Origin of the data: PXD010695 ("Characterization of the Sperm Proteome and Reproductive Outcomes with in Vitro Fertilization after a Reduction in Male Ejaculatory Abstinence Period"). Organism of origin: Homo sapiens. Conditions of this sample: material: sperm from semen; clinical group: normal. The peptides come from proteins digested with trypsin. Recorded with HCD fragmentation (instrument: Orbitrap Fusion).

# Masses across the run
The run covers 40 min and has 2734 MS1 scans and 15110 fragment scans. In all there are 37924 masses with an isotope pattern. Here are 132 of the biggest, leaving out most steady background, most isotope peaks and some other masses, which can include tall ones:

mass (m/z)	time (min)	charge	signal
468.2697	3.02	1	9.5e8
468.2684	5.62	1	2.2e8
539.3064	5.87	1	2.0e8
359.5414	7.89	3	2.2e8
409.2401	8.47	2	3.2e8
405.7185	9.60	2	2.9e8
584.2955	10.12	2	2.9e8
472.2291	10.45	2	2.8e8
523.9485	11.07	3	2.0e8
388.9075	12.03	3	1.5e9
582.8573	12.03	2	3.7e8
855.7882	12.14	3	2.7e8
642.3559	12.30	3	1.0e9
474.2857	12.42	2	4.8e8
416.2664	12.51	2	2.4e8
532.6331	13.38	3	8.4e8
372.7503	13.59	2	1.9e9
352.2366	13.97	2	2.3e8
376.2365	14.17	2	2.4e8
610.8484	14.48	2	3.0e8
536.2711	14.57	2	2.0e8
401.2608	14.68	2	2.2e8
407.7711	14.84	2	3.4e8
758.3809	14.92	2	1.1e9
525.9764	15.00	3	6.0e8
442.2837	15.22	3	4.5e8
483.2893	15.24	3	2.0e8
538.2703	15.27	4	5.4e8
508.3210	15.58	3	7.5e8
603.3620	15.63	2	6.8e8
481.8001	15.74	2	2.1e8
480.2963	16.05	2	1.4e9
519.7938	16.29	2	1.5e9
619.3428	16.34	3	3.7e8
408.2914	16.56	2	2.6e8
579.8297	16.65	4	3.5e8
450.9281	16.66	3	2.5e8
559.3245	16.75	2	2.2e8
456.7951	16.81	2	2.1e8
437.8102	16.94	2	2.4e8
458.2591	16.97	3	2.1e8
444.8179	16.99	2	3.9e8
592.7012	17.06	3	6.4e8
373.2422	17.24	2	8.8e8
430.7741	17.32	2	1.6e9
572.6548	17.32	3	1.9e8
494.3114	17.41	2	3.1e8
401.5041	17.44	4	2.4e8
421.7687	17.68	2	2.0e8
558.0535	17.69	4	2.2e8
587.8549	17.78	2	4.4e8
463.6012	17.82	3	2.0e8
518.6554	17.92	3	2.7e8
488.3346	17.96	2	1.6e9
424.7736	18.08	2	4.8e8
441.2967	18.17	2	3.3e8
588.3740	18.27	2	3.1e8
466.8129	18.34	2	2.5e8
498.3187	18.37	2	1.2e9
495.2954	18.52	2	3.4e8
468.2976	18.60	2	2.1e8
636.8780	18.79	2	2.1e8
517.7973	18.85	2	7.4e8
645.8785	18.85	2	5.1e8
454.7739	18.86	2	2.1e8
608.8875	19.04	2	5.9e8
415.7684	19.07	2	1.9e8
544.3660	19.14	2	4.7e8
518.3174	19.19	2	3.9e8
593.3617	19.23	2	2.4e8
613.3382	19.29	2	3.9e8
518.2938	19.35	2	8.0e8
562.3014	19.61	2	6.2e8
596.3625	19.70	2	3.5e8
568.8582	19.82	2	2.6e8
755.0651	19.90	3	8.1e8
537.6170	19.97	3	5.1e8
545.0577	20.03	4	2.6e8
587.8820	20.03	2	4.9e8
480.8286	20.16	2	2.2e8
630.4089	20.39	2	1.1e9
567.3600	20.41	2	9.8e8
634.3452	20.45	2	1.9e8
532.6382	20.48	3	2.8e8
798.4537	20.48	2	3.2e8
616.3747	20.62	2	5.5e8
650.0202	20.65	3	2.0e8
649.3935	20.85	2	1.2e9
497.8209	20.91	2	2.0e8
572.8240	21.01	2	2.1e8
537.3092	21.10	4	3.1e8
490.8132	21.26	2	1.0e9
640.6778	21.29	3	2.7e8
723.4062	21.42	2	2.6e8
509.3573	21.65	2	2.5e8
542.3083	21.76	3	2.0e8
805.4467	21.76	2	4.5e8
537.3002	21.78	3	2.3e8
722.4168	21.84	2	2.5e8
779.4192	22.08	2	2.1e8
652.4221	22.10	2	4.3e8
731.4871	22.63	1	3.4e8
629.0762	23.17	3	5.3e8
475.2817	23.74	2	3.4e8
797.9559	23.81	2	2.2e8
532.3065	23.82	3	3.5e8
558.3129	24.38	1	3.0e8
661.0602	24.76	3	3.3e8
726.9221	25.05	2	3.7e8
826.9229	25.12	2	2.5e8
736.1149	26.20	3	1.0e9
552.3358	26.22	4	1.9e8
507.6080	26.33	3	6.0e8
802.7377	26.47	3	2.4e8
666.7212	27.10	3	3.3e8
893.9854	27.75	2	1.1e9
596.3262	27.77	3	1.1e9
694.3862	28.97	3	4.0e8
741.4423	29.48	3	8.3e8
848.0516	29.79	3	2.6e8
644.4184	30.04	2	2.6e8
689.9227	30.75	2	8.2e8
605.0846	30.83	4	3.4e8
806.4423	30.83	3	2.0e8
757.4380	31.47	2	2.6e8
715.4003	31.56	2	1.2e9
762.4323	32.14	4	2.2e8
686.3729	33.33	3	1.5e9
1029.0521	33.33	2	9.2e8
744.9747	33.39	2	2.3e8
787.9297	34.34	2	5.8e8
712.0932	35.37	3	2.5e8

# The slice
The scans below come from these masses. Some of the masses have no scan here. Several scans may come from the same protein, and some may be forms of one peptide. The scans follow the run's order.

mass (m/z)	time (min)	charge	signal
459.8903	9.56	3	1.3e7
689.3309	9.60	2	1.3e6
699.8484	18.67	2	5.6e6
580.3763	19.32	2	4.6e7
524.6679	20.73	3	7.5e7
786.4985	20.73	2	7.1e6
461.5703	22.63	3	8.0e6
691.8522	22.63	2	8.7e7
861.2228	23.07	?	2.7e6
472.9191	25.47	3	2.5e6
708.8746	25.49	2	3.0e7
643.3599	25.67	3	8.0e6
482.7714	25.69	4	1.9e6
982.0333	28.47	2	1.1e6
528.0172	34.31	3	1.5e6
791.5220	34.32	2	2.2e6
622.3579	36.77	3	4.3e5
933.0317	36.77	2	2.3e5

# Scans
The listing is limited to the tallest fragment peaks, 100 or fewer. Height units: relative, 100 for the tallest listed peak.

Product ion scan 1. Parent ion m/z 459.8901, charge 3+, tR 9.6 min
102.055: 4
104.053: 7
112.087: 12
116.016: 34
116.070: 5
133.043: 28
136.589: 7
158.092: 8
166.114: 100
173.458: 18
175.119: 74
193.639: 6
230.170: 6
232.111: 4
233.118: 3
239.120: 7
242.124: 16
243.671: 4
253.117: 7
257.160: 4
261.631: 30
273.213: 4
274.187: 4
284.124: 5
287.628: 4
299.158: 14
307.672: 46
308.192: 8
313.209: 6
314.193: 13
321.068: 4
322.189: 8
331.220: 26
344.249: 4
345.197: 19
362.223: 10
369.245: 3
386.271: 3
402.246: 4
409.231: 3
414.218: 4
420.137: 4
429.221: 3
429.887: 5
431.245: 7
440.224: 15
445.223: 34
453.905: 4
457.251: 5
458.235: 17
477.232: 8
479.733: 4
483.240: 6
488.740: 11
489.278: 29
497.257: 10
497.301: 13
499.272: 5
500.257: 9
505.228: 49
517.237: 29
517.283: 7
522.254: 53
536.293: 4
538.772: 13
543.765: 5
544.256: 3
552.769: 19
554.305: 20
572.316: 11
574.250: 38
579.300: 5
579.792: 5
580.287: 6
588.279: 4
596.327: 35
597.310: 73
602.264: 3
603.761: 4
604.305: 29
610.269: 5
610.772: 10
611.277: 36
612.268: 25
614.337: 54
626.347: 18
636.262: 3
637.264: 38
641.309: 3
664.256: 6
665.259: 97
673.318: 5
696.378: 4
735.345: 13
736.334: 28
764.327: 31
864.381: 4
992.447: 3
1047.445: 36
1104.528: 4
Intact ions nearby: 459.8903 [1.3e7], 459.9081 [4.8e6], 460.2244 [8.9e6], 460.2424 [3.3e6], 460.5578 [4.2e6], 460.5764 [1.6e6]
Candidate sequences:
* (tmt)-DC(cam)C(cam)VPADRR (99%)
Protein: Beta-defensin 126 (DEFB126, Q9BYW3)
Annotated peaks: 175.119 -> y1 | 331.220 -> y2 | 166.114 -> y2++ | 517.283 -> y4 | 614.337 -> y5 | 307.672 -> y5++ | 517.237 -> y8++ | 345.197 -> b1 | 505.228 -> b2 | 665.259 -> b3 | 764.327 -> b4 | 1047.445 -> b7 | 158.092 -> y1-NH3 | 313.209 -> y2-H2O | 314.193 -> y2-NH3 | 429.221 -> y3-NH3 | 499.272 -> y4-H2O | 500.257 -> y4-NH3 | 596.327 -> y5-H2O | 597.310 -> y5-NH3 | 299.158 -> y5-NH3++ | 696.378 -> y6-NH3 | 477.232 -> a2 | 637.264 -> a3 | 736.334 -> a4 | 284.124 -> internal PAD | 321.068 -> internal C(cam)C(cam) | 420.137 -> internal C(cam)C(cam)V | 440.224 -> internal PADR | 112.087 -> imm(R-NH3) | 133.043 -> imm(C(cam)) | 230.170 -> whole tag
Likely also present: (tmt)-RQEMDSQVR, 3+, precursor 459.91. Ions: 274.187 -> y2 | 402.246 -> y3 | 489.278 -> y4 | 604.305 -> y5 | 735.345 -> y6 | 992.447 -> y8 | 1104.528 -> b7

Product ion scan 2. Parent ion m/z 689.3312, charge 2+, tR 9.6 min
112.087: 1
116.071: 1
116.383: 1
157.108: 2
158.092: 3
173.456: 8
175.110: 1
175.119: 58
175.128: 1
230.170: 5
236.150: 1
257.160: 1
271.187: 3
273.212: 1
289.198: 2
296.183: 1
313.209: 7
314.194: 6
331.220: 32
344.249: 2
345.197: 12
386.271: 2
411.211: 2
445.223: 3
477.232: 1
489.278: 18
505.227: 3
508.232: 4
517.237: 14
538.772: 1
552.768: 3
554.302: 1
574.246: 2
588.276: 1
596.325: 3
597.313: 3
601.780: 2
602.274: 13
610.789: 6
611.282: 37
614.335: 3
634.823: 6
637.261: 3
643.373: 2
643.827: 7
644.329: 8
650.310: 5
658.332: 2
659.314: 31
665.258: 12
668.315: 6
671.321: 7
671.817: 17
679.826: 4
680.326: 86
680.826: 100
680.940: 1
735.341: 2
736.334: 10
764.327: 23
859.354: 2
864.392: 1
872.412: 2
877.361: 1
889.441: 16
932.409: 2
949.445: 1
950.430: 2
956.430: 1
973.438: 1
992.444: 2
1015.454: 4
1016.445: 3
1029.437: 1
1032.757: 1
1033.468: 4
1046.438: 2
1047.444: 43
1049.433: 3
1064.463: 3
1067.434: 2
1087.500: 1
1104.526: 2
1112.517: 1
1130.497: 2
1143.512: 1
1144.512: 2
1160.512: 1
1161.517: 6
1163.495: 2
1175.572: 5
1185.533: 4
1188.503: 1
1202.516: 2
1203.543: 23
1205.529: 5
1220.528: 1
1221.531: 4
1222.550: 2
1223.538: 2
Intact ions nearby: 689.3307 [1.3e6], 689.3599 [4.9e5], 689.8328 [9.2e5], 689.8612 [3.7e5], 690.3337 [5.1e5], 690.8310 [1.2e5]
Same neutral mass as scan 1, at another charge and at about the same time. The peaks in common include scan 1's b2, b3, b4, b7, y1, y2, y5 and y8++.
Candidate sequences:
* (tmt)-DC(cam)C(cam)VPADRR (99%)
Protein: Beta-defensin 126 (DEFB126, Q9BYW3)
Annotated peaks: 175.119 -> y1 | 331.220 -> y2 | 614.335 -> y5 | 1033.468 -> y8 | 517.237 -> y8++ | 345.197 -> b1 | 505.227 -> b2 | 665.258 -> b3 | 764.327 -> b4 | 932.409 -> b6 | 1047.444 -> b7 | 1203.543 -> b8 | 602.274 -> b8++ | 157.108 -> y1-H2O | 158.092 -> y1-NH3 | 313.209 -> y2-H2O | 314.194 -> y2-NH3 | 596.325 -> y5-H2O | 597.313 -> y5-NH3 | 1015.454 -> y8-H2O | 1016.445 -> y8-NH3 | 508.232 -> y8-H2O++ | 1029.437 -> b7-H2O | 1185.533 -> b8-H2O | 477.232 -> a2 | 637.261 -> a3 | 736.334 -> a4 | 680.326 -> p-H2O++ | 112.087 -> imm(R-NH3) | 230.170 -> whole tag | 680.826 -> p-H2O++ isotope
Likely also present: (tmt)-RQEMDSQVR, 2+, precursor 689.36. Ions: 489.278 -> y4 | 643.373 -> b3 | 735.341 -> y6 | 864.392 -> y7 | 889.441 -> b5 | 992.444 -> y8 | 1104.526 -> b7

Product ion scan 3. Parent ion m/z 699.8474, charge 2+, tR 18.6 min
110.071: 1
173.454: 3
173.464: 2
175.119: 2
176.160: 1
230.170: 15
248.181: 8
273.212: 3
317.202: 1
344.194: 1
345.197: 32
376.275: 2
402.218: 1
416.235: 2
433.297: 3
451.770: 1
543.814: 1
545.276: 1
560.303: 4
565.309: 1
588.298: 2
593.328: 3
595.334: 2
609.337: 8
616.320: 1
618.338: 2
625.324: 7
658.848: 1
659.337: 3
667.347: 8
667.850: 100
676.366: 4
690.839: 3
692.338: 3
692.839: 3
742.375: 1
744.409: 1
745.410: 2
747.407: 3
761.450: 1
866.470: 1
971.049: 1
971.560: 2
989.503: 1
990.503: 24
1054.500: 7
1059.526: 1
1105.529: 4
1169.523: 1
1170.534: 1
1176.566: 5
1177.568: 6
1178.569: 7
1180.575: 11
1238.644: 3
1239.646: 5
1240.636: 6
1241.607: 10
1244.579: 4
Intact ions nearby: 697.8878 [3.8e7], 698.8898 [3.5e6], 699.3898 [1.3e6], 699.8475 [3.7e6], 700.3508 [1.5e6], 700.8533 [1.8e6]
Candidate sequences:
* (tmt)-N(deam)GWAM(ox)C(cam)GK(tmt) (99%)
Protein: Beta-defensin 126 (DEFB126, Q9BYW3)
Annotated peaks: 376.275 -> y1 | 433.297 -> y2 | 593.328 -> y3 | 1054.500 -> y7 | 345.197 -> b1 | 402.218 -> b2 | 588.298 -> b3 | 659.337 -> b4 | 676.366 -> y4-CH4SO | 747.407 -> y5-CH4SO | 990.503 -> y7-CH4SO | 742.375 -> b5-CH4SO | 317.202 -> a1 | 560.303 -> a3 | 667.850 -> p-CH4SO++ | 690.839 -> p-H2O++ | 230.170 -> whole tag

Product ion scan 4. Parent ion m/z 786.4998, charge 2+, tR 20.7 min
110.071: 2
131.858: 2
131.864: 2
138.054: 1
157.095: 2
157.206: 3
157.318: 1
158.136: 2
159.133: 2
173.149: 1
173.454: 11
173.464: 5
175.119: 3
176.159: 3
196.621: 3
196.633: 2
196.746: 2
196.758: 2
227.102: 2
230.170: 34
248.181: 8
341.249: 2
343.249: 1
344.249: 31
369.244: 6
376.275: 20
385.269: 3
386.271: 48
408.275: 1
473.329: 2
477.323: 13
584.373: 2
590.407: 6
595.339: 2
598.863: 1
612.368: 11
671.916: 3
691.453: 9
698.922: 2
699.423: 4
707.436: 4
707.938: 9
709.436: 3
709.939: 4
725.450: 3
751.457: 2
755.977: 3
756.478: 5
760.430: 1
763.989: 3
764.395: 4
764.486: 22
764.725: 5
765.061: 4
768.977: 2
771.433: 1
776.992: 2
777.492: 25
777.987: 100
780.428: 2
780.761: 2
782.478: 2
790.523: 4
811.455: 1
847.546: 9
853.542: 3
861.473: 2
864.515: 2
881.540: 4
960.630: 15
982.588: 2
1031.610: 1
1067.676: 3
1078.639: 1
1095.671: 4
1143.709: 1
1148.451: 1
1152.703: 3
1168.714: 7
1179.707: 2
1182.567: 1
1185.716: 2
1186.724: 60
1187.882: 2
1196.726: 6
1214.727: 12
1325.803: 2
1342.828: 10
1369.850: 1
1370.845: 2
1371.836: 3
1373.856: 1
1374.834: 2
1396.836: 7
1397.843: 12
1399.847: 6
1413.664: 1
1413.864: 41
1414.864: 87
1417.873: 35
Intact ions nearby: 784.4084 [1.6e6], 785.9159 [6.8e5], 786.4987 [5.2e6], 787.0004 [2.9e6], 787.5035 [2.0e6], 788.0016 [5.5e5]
Candidate sequences:
* (tmt)-RPELGVTLTK(tmt) (99%)
Protein: Glycogenin-1 (GYG1, P46976)
Annotated peaks: 376.275 -> y1 | 477.323 -> y2 | 590.407 -> y3 | 691.453 -> y4 | 790.523 -> y5 | 847.546 -> y6 | 960.630 -> y7 | 1186.724 -> y9 | 386.271 -> b1 | 612.368 -> b3 | 725.450 -> b4 | 782.478 -> b5 | 881.540 -> b6 | 982.588 -> b7 | 1095.671 -> b8 | 1196.726 -> b9 | 598.863 -> b9++ | 1168.714 -> y9-H2O | 595.339 -> b3-NH3 | 707.436 -> b4-H2O | 864.515 -> b6-NH3 | 1078.639 -> b8-NH3 | 584.373 -> a3 | 853.542 -> a6 | 1067.676 -> a8 | 777.492 -> p-H2O++ | 777.987 -> p-NH3++ | 157.095 -> internal GV | 227.102 -> internal PE | 230.170 -> whole tag

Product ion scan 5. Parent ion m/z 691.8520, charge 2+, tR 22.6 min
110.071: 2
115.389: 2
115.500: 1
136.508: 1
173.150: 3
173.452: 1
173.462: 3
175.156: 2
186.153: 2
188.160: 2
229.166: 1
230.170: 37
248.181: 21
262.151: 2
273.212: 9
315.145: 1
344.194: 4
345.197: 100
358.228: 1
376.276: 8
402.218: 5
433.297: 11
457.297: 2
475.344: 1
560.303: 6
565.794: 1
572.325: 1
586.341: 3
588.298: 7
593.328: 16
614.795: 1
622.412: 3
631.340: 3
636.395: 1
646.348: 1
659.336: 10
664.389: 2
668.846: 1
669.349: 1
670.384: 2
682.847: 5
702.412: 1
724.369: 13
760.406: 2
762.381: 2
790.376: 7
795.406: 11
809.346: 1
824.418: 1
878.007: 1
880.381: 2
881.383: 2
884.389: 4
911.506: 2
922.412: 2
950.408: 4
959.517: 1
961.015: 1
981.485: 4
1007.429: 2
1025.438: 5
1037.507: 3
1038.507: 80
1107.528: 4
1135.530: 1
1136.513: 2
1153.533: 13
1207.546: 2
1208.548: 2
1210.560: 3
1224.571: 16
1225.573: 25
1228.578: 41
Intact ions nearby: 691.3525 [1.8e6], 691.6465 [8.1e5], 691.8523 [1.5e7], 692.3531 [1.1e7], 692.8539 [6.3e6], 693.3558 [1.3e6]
Against scan 3, the neutral mass is about 15.99 Da lighter. Shared peaks include scan 3's b1, b2, b3, b4, y1, y2 and y3. Shifted by that mass: that scan's y7 to 1038.507.
Candidate sequences:
* (tmt)-N(deam)GWAMC(cam)GK(tmt) (99%)
Protein: Beta-defensin 126 (DEFB126, Q9BYW3)
Annotated peaks: 376.276 -> y1 | 433.297 -> y2 | 593.328 -> y3 | 724.369 -> y4 | 795.406 -> y5 | 981.485 -> y6 | 1038.507 -> y7 | 345.197 -> b1 | 402.218 -> b2 | 588.298 -> b3 | 659.336 -> b4 | 790.376 -> b5 | 950.408 -> b6 | 1007.429 -> b7 | 560.303 -> a3 | 631.340 -> a4 | 762.381 -> a5 | 922.412 -> a6 | 682.847 -> p-H2O++ | 315.145 -> internal GWA | 230.170 -> whole tag

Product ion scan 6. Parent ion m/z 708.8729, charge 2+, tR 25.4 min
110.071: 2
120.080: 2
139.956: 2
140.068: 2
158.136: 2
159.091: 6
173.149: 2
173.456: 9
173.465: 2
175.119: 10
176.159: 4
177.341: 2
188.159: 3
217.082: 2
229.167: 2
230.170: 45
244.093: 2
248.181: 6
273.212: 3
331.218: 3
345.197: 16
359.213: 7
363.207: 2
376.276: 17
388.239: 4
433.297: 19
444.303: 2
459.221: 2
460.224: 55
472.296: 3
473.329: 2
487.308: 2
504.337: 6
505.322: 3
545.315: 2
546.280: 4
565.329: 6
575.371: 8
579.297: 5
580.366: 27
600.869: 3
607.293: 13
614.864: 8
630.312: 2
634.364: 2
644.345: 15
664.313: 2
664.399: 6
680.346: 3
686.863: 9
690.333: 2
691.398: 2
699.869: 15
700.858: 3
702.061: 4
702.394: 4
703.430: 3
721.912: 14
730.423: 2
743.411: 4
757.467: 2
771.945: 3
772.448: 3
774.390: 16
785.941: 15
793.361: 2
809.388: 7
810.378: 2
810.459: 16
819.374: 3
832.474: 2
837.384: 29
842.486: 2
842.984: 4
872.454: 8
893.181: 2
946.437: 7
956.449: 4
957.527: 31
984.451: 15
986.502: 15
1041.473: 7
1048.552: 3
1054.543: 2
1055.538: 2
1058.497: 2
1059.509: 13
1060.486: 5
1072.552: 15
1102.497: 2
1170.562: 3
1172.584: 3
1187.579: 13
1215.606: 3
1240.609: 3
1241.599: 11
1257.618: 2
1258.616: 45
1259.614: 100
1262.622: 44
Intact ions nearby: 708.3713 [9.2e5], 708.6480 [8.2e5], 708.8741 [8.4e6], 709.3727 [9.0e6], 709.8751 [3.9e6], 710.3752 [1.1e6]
Candidate sequences:
* (tmt)-DDFTEFGK(tmt) (99%)
Protein: Eukaryotic translation initiation factor 3 subunit J (EIF3J, O75822)
Annotated peaks: 376.276 -> y1 | 433.297 -> y2 | 580.366 -> y3 | 810.459 -> y5 | 957.527 -> y6 | 1072.552 -> y7 | 345.197 -> b1 | 460.224 -> b2 | 607.293 -> b3 | 837.384 -> b5 | 984.451 -> b6 | 1041.473 -> b7 | 691.398 -> y4-H2O | 1054.543 -> y7-H2O | 690.333 -> b4-H2O | 819.374 -> b5-H2O | 579.297 -> a3 | 809.388 -> a5 | 699.869 -> p-H2O++ | 120.080 -> imm(F) | 230.170 -> whole tag | 1055.538 -> y7-H2O isotope
Likely also present: (tmt)-EIGDVENWAR, 2+, precursor 709.37. Ions: 175.119 -> y1 | 472.296 -> b2 | 546.280 -> y4 | 644.345 -> b4 | 743.411 -> b5 | 774.390 -> y6 | 872.454 -> b6 | 946.437 -> y8 | 986.502 -> b7 | 1172.584 -> b8

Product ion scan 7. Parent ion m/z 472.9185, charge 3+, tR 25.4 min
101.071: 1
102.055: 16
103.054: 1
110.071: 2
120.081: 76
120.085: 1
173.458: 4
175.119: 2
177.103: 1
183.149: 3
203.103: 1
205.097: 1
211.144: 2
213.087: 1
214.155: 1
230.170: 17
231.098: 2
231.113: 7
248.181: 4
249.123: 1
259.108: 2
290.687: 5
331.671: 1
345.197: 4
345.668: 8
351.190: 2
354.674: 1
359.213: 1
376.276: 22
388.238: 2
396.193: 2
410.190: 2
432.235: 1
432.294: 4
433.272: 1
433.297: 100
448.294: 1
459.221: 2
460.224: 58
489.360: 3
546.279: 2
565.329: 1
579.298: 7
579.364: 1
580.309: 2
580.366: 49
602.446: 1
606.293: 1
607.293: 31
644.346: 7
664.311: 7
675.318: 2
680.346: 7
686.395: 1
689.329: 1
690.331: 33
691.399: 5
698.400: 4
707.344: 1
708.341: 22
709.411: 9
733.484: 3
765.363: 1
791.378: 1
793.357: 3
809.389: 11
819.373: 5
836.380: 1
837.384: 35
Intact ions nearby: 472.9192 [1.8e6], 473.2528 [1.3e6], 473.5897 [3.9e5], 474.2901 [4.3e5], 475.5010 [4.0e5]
The same neutral mass as scan 6, at another charge and at about the same time. Shared peaks include that scan's b1, b2, b3, b5, y1, y2 and y3.
Candidate sequences:
* (tmt)-DDFTEFGK(tmt) (99%)
Protein: Eukaryotic translation initiation factor 3 subunit J (EIF3J, O75822)
Annotated peaks: 376.276 -> y1 | 433.297 -> y2 | 580.366 -> y3 | 290.687 -> y3++ | 709.411 -> y4 | 345.197 -> b1 | 460.224 -> b2 | 607.293 -> b3 | 708.341 -> b4 | 837.384 -> b5 | 691.399 -> y4-H2O | 690.331 -> b4-H2O | 819.373 -> b5-H2O | 579.298 -> a3 | 680.346 -> a4 | 809.389 -> a5 | 177.103 -> internal FG-CO | 203.103 -> internal TE-CO | 205.097 -> internal FG | 213.087 -> internal TE-H2O | 231.098 -> internal TE | 231.113 -> internal FT-H2O | 249.123 -> internal FT | 102.055 -> imm(E) | 120.081 -> imm(F) | 230.170 -> whole tag

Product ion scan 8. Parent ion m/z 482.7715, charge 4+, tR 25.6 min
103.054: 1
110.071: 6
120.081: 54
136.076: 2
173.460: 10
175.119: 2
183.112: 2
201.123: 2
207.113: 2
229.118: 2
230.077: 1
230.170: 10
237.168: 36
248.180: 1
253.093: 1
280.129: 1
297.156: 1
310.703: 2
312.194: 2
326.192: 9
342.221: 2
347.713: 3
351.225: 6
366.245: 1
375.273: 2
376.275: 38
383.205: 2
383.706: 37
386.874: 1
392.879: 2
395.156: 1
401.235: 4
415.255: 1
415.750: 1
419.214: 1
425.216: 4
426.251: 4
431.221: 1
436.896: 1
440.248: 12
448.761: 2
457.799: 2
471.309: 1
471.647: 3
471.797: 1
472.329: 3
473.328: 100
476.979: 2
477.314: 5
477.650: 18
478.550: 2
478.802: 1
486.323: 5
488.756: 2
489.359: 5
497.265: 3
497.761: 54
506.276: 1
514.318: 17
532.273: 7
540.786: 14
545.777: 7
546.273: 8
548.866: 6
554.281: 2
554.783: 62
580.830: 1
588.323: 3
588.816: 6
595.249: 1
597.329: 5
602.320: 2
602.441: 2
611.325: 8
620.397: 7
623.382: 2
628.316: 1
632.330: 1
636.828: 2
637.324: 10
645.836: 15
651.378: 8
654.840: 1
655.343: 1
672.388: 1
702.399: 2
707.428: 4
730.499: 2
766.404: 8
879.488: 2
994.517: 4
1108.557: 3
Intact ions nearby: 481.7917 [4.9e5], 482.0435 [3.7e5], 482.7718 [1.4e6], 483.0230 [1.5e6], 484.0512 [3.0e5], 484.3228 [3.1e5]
Candidate sequences:
* (tmt)-NGIHDLDNISFPK(tmt) (99%)
Protein: Proteasome subunit beta type-2 (PSMB2, P49721)
Annotated peaks: 376.275 -> y1 | 473.328 -> y2 | 237.168 -> y2++ | 620.397 -> y3 | 310.703 -> y3++ | 707.428 -> y4 | 401.235 -> b2 | 514.318 -> b3 | 651.378 -> b4 | 326.192 -> b4++ | 766.404 -> b5 | 383.706 -> b5++ | 879.488 -> b6 | 440.248 -> b6++ | 994.517 -> b7 | 497.761 -> b7++ | 1108.557 -> b8 | 554.783 -> b8++ | 611.325 -> b9++ | 654.840 -> b10++ | 488.756 -> b7-H2O++ | 545.777 -> b8-H2O++ | 546.273 -> b8-NH3++ | 602.320 -> b9-H2O++ | 645.836 -> b10-H2O++ | 486.323 -> a3 | 623.382 -> a4 | 183.112 -> internal IS-H2O | 201.123 -> internal IS | 229.118 -> internal DL | 230.077 -> internal DN | 253.093 -> internal HD | 110.071 -> imm(H) | 120.081 -> imm(F) | 230.170 -> whole tag | 655.343 -> b10++ isotope

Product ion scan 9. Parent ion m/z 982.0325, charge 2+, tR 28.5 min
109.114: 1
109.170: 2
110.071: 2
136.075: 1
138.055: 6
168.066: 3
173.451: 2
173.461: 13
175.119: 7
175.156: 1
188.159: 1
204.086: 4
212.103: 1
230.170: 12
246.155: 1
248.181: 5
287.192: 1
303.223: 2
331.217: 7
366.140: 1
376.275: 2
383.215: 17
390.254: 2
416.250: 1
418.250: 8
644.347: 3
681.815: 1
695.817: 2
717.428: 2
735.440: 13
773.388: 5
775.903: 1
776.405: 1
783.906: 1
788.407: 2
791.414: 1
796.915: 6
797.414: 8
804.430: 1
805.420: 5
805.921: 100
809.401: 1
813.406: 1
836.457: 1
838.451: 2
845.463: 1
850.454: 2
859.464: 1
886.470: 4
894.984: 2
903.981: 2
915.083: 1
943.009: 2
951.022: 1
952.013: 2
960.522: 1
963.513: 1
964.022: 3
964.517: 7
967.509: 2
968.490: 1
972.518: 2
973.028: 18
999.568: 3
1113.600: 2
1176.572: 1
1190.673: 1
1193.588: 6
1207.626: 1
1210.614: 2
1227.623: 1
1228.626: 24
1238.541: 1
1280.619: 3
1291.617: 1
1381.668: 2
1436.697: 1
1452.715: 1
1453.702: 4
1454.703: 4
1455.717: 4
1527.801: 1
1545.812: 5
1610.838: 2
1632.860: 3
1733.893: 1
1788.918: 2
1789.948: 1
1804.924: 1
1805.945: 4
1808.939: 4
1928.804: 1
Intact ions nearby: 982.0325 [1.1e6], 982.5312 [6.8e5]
Candidate sequences: unknown

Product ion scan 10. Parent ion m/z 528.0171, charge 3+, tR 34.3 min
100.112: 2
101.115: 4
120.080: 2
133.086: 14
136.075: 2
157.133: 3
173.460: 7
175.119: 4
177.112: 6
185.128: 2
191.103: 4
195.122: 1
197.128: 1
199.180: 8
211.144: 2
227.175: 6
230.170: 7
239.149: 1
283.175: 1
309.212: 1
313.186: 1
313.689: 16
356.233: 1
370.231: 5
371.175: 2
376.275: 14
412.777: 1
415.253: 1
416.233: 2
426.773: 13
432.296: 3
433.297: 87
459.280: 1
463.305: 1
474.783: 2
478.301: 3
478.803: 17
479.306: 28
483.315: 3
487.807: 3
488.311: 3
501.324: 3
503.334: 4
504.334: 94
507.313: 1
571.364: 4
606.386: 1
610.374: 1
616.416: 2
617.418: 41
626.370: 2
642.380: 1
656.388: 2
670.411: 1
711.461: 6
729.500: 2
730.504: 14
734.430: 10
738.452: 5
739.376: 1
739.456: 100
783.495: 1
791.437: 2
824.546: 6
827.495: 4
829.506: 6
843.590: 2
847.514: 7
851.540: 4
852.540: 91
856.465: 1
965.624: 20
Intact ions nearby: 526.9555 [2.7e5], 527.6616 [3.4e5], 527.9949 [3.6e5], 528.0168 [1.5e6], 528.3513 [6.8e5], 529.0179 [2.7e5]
Candidate sequences:
* (tmt)-EGIPLIILAGK(tmt) (99%)
Protein: Iron-responsive element-binding protein 2 (IREB2, P48200)
Annotated peaks: 376.275 -> y1 | 433.297 -> y2 | 504.334 -> y3 | 617.418 -> y4 | 309.212 -> y4++ | 730.504 -> y5 | 843.590 -> y6 | 416.233 -> b2 | 626.370 -> b4 | 739.456 -> b5 | 852.540 -> b6 | 965.624 -> b7 | 501.324 -> a3 | 711.461 -> a5 | 824.546 -> a6 | 157.133 -> internal LA-CO | 185.128 -> internal LA | 199.180 -> internal LI-CO | 211.144 -> internal IP | 227.175 -> internal LI | 230.170 -> whole tag

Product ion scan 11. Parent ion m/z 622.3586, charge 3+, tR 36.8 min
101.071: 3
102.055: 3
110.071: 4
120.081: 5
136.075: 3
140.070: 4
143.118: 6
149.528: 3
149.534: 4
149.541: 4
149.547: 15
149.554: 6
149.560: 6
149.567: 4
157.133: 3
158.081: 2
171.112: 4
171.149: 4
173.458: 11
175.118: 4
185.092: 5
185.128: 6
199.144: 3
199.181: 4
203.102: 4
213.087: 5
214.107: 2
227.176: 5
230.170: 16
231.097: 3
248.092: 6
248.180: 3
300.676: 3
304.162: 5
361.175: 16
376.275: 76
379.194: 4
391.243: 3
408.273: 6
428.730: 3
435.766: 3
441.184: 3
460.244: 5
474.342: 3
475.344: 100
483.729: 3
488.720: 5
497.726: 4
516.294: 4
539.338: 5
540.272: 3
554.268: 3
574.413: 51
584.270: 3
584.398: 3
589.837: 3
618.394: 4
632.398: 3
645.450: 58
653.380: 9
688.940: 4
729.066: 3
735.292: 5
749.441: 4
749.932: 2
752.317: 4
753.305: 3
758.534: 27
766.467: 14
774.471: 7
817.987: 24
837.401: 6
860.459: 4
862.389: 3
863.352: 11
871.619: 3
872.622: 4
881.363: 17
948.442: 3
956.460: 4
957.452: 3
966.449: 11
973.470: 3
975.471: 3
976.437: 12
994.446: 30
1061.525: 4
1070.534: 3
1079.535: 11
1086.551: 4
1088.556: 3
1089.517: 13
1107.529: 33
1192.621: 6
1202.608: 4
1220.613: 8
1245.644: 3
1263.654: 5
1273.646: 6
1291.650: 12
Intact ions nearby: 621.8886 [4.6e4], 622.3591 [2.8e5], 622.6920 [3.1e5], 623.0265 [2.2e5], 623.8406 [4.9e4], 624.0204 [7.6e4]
Candidate sequences:
* (ac)-GDILAHESELLGLVK(tmt) (90%)
Protein: LisH domain-containing protein ARMC9 (ARMC9, Q7Z3E5)
Annotated peaks: 376.275 -> y1 | 475.344 -> y2 | 645.450 -> y4 | 758.534 -> y5 | 871.619 -> y6 | 994.446 -> b9 | 497.726 -> b9++ | 1107.529 -> b10 | 554.268 -> b10++ | 1220.613 -> b11 | 976.437 -> b9-H2O | 488.720 -> b9-H2O++ | 1089.517 -> b10-H2O | 1202.608 -> b11-H2O | 966.449 -> a9 | 1079.535 -> a10 | 1192.621 -> a11 | 143.118 -> internal LG-CO | 157.133 -> internal LA-CO | 171.112 -> internal LG | 185.128 -> internal LA | 199.181 -> internal IL-CO | 227.176 -> internal IL | 102.055 -> imm(E) | 110.071 -> imm(H) | 230.170 -> whole tag | 872.622 -> y6 isotope

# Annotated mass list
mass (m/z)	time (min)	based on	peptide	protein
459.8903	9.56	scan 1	(tmt)-DC(cam)C(cam)VPADRR	DEFB126
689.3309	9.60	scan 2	(tmt)-DC(cam)C(cam)VPADRR	DEFB126
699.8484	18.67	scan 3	(tmt)-N(deam)GWAM(ox)C(cam)GK(tmt)	DEFB126
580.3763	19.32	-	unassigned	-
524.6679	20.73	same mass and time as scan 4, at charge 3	(tmt)-RPELGVTLTK(tmt)	GYG1
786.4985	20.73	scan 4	(tmt)-RPELGVTLTK(tmt)	GYG1
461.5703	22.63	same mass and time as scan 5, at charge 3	(tmt)-N(deam)GWAMC(cam)GK(tmt)	DEFB126
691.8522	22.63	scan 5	(tmt)-N(deam)GWAMC(cam)GK(tmt)	DEFB126
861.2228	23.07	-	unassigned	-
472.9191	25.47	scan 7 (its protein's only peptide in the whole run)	(tmt)-DDFTEFGK(tmt)	EIF3J (rests on one peptide)
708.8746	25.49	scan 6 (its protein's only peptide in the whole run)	(tmt)-DDFTEFGK(tmt)	EIF3J (rests on one peptide)
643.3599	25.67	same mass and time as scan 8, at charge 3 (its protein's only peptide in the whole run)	(tmt)-NGIHDLDNISFPK(tmt)	PSMB2 (rests on one peptide)
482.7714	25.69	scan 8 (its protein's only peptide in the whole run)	(tmt)-NGIHDLDNISFPK(tmt)	PSMB2 (rests on one peptide)
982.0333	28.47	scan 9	unassigned	-
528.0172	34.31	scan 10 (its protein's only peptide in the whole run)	(tmt)-EGIPLIILAGK(tmt)	IREB2 (rests on one peptide)
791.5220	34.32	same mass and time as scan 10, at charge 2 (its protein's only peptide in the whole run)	(tmt)-EGIPLIILAGK(tmt)	IREB2 (rests on one peptide)
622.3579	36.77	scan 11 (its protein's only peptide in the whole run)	(ac)-GDILAHESELLGLVK(tmt)	ARMC9 (rests on one peptide)
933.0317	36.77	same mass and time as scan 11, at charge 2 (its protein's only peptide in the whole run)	(ac)-GDILAHESELLGLVK(tmt)	ARMC9 (rests on one peptide)

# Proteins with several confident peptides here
- Scans 1, 2, 3 and 5: 2 peptides of Beta-defensin 126 (DEFB126, Q9BYW3). These scans cover residues 47-54 and 57-65 of its 111 residues.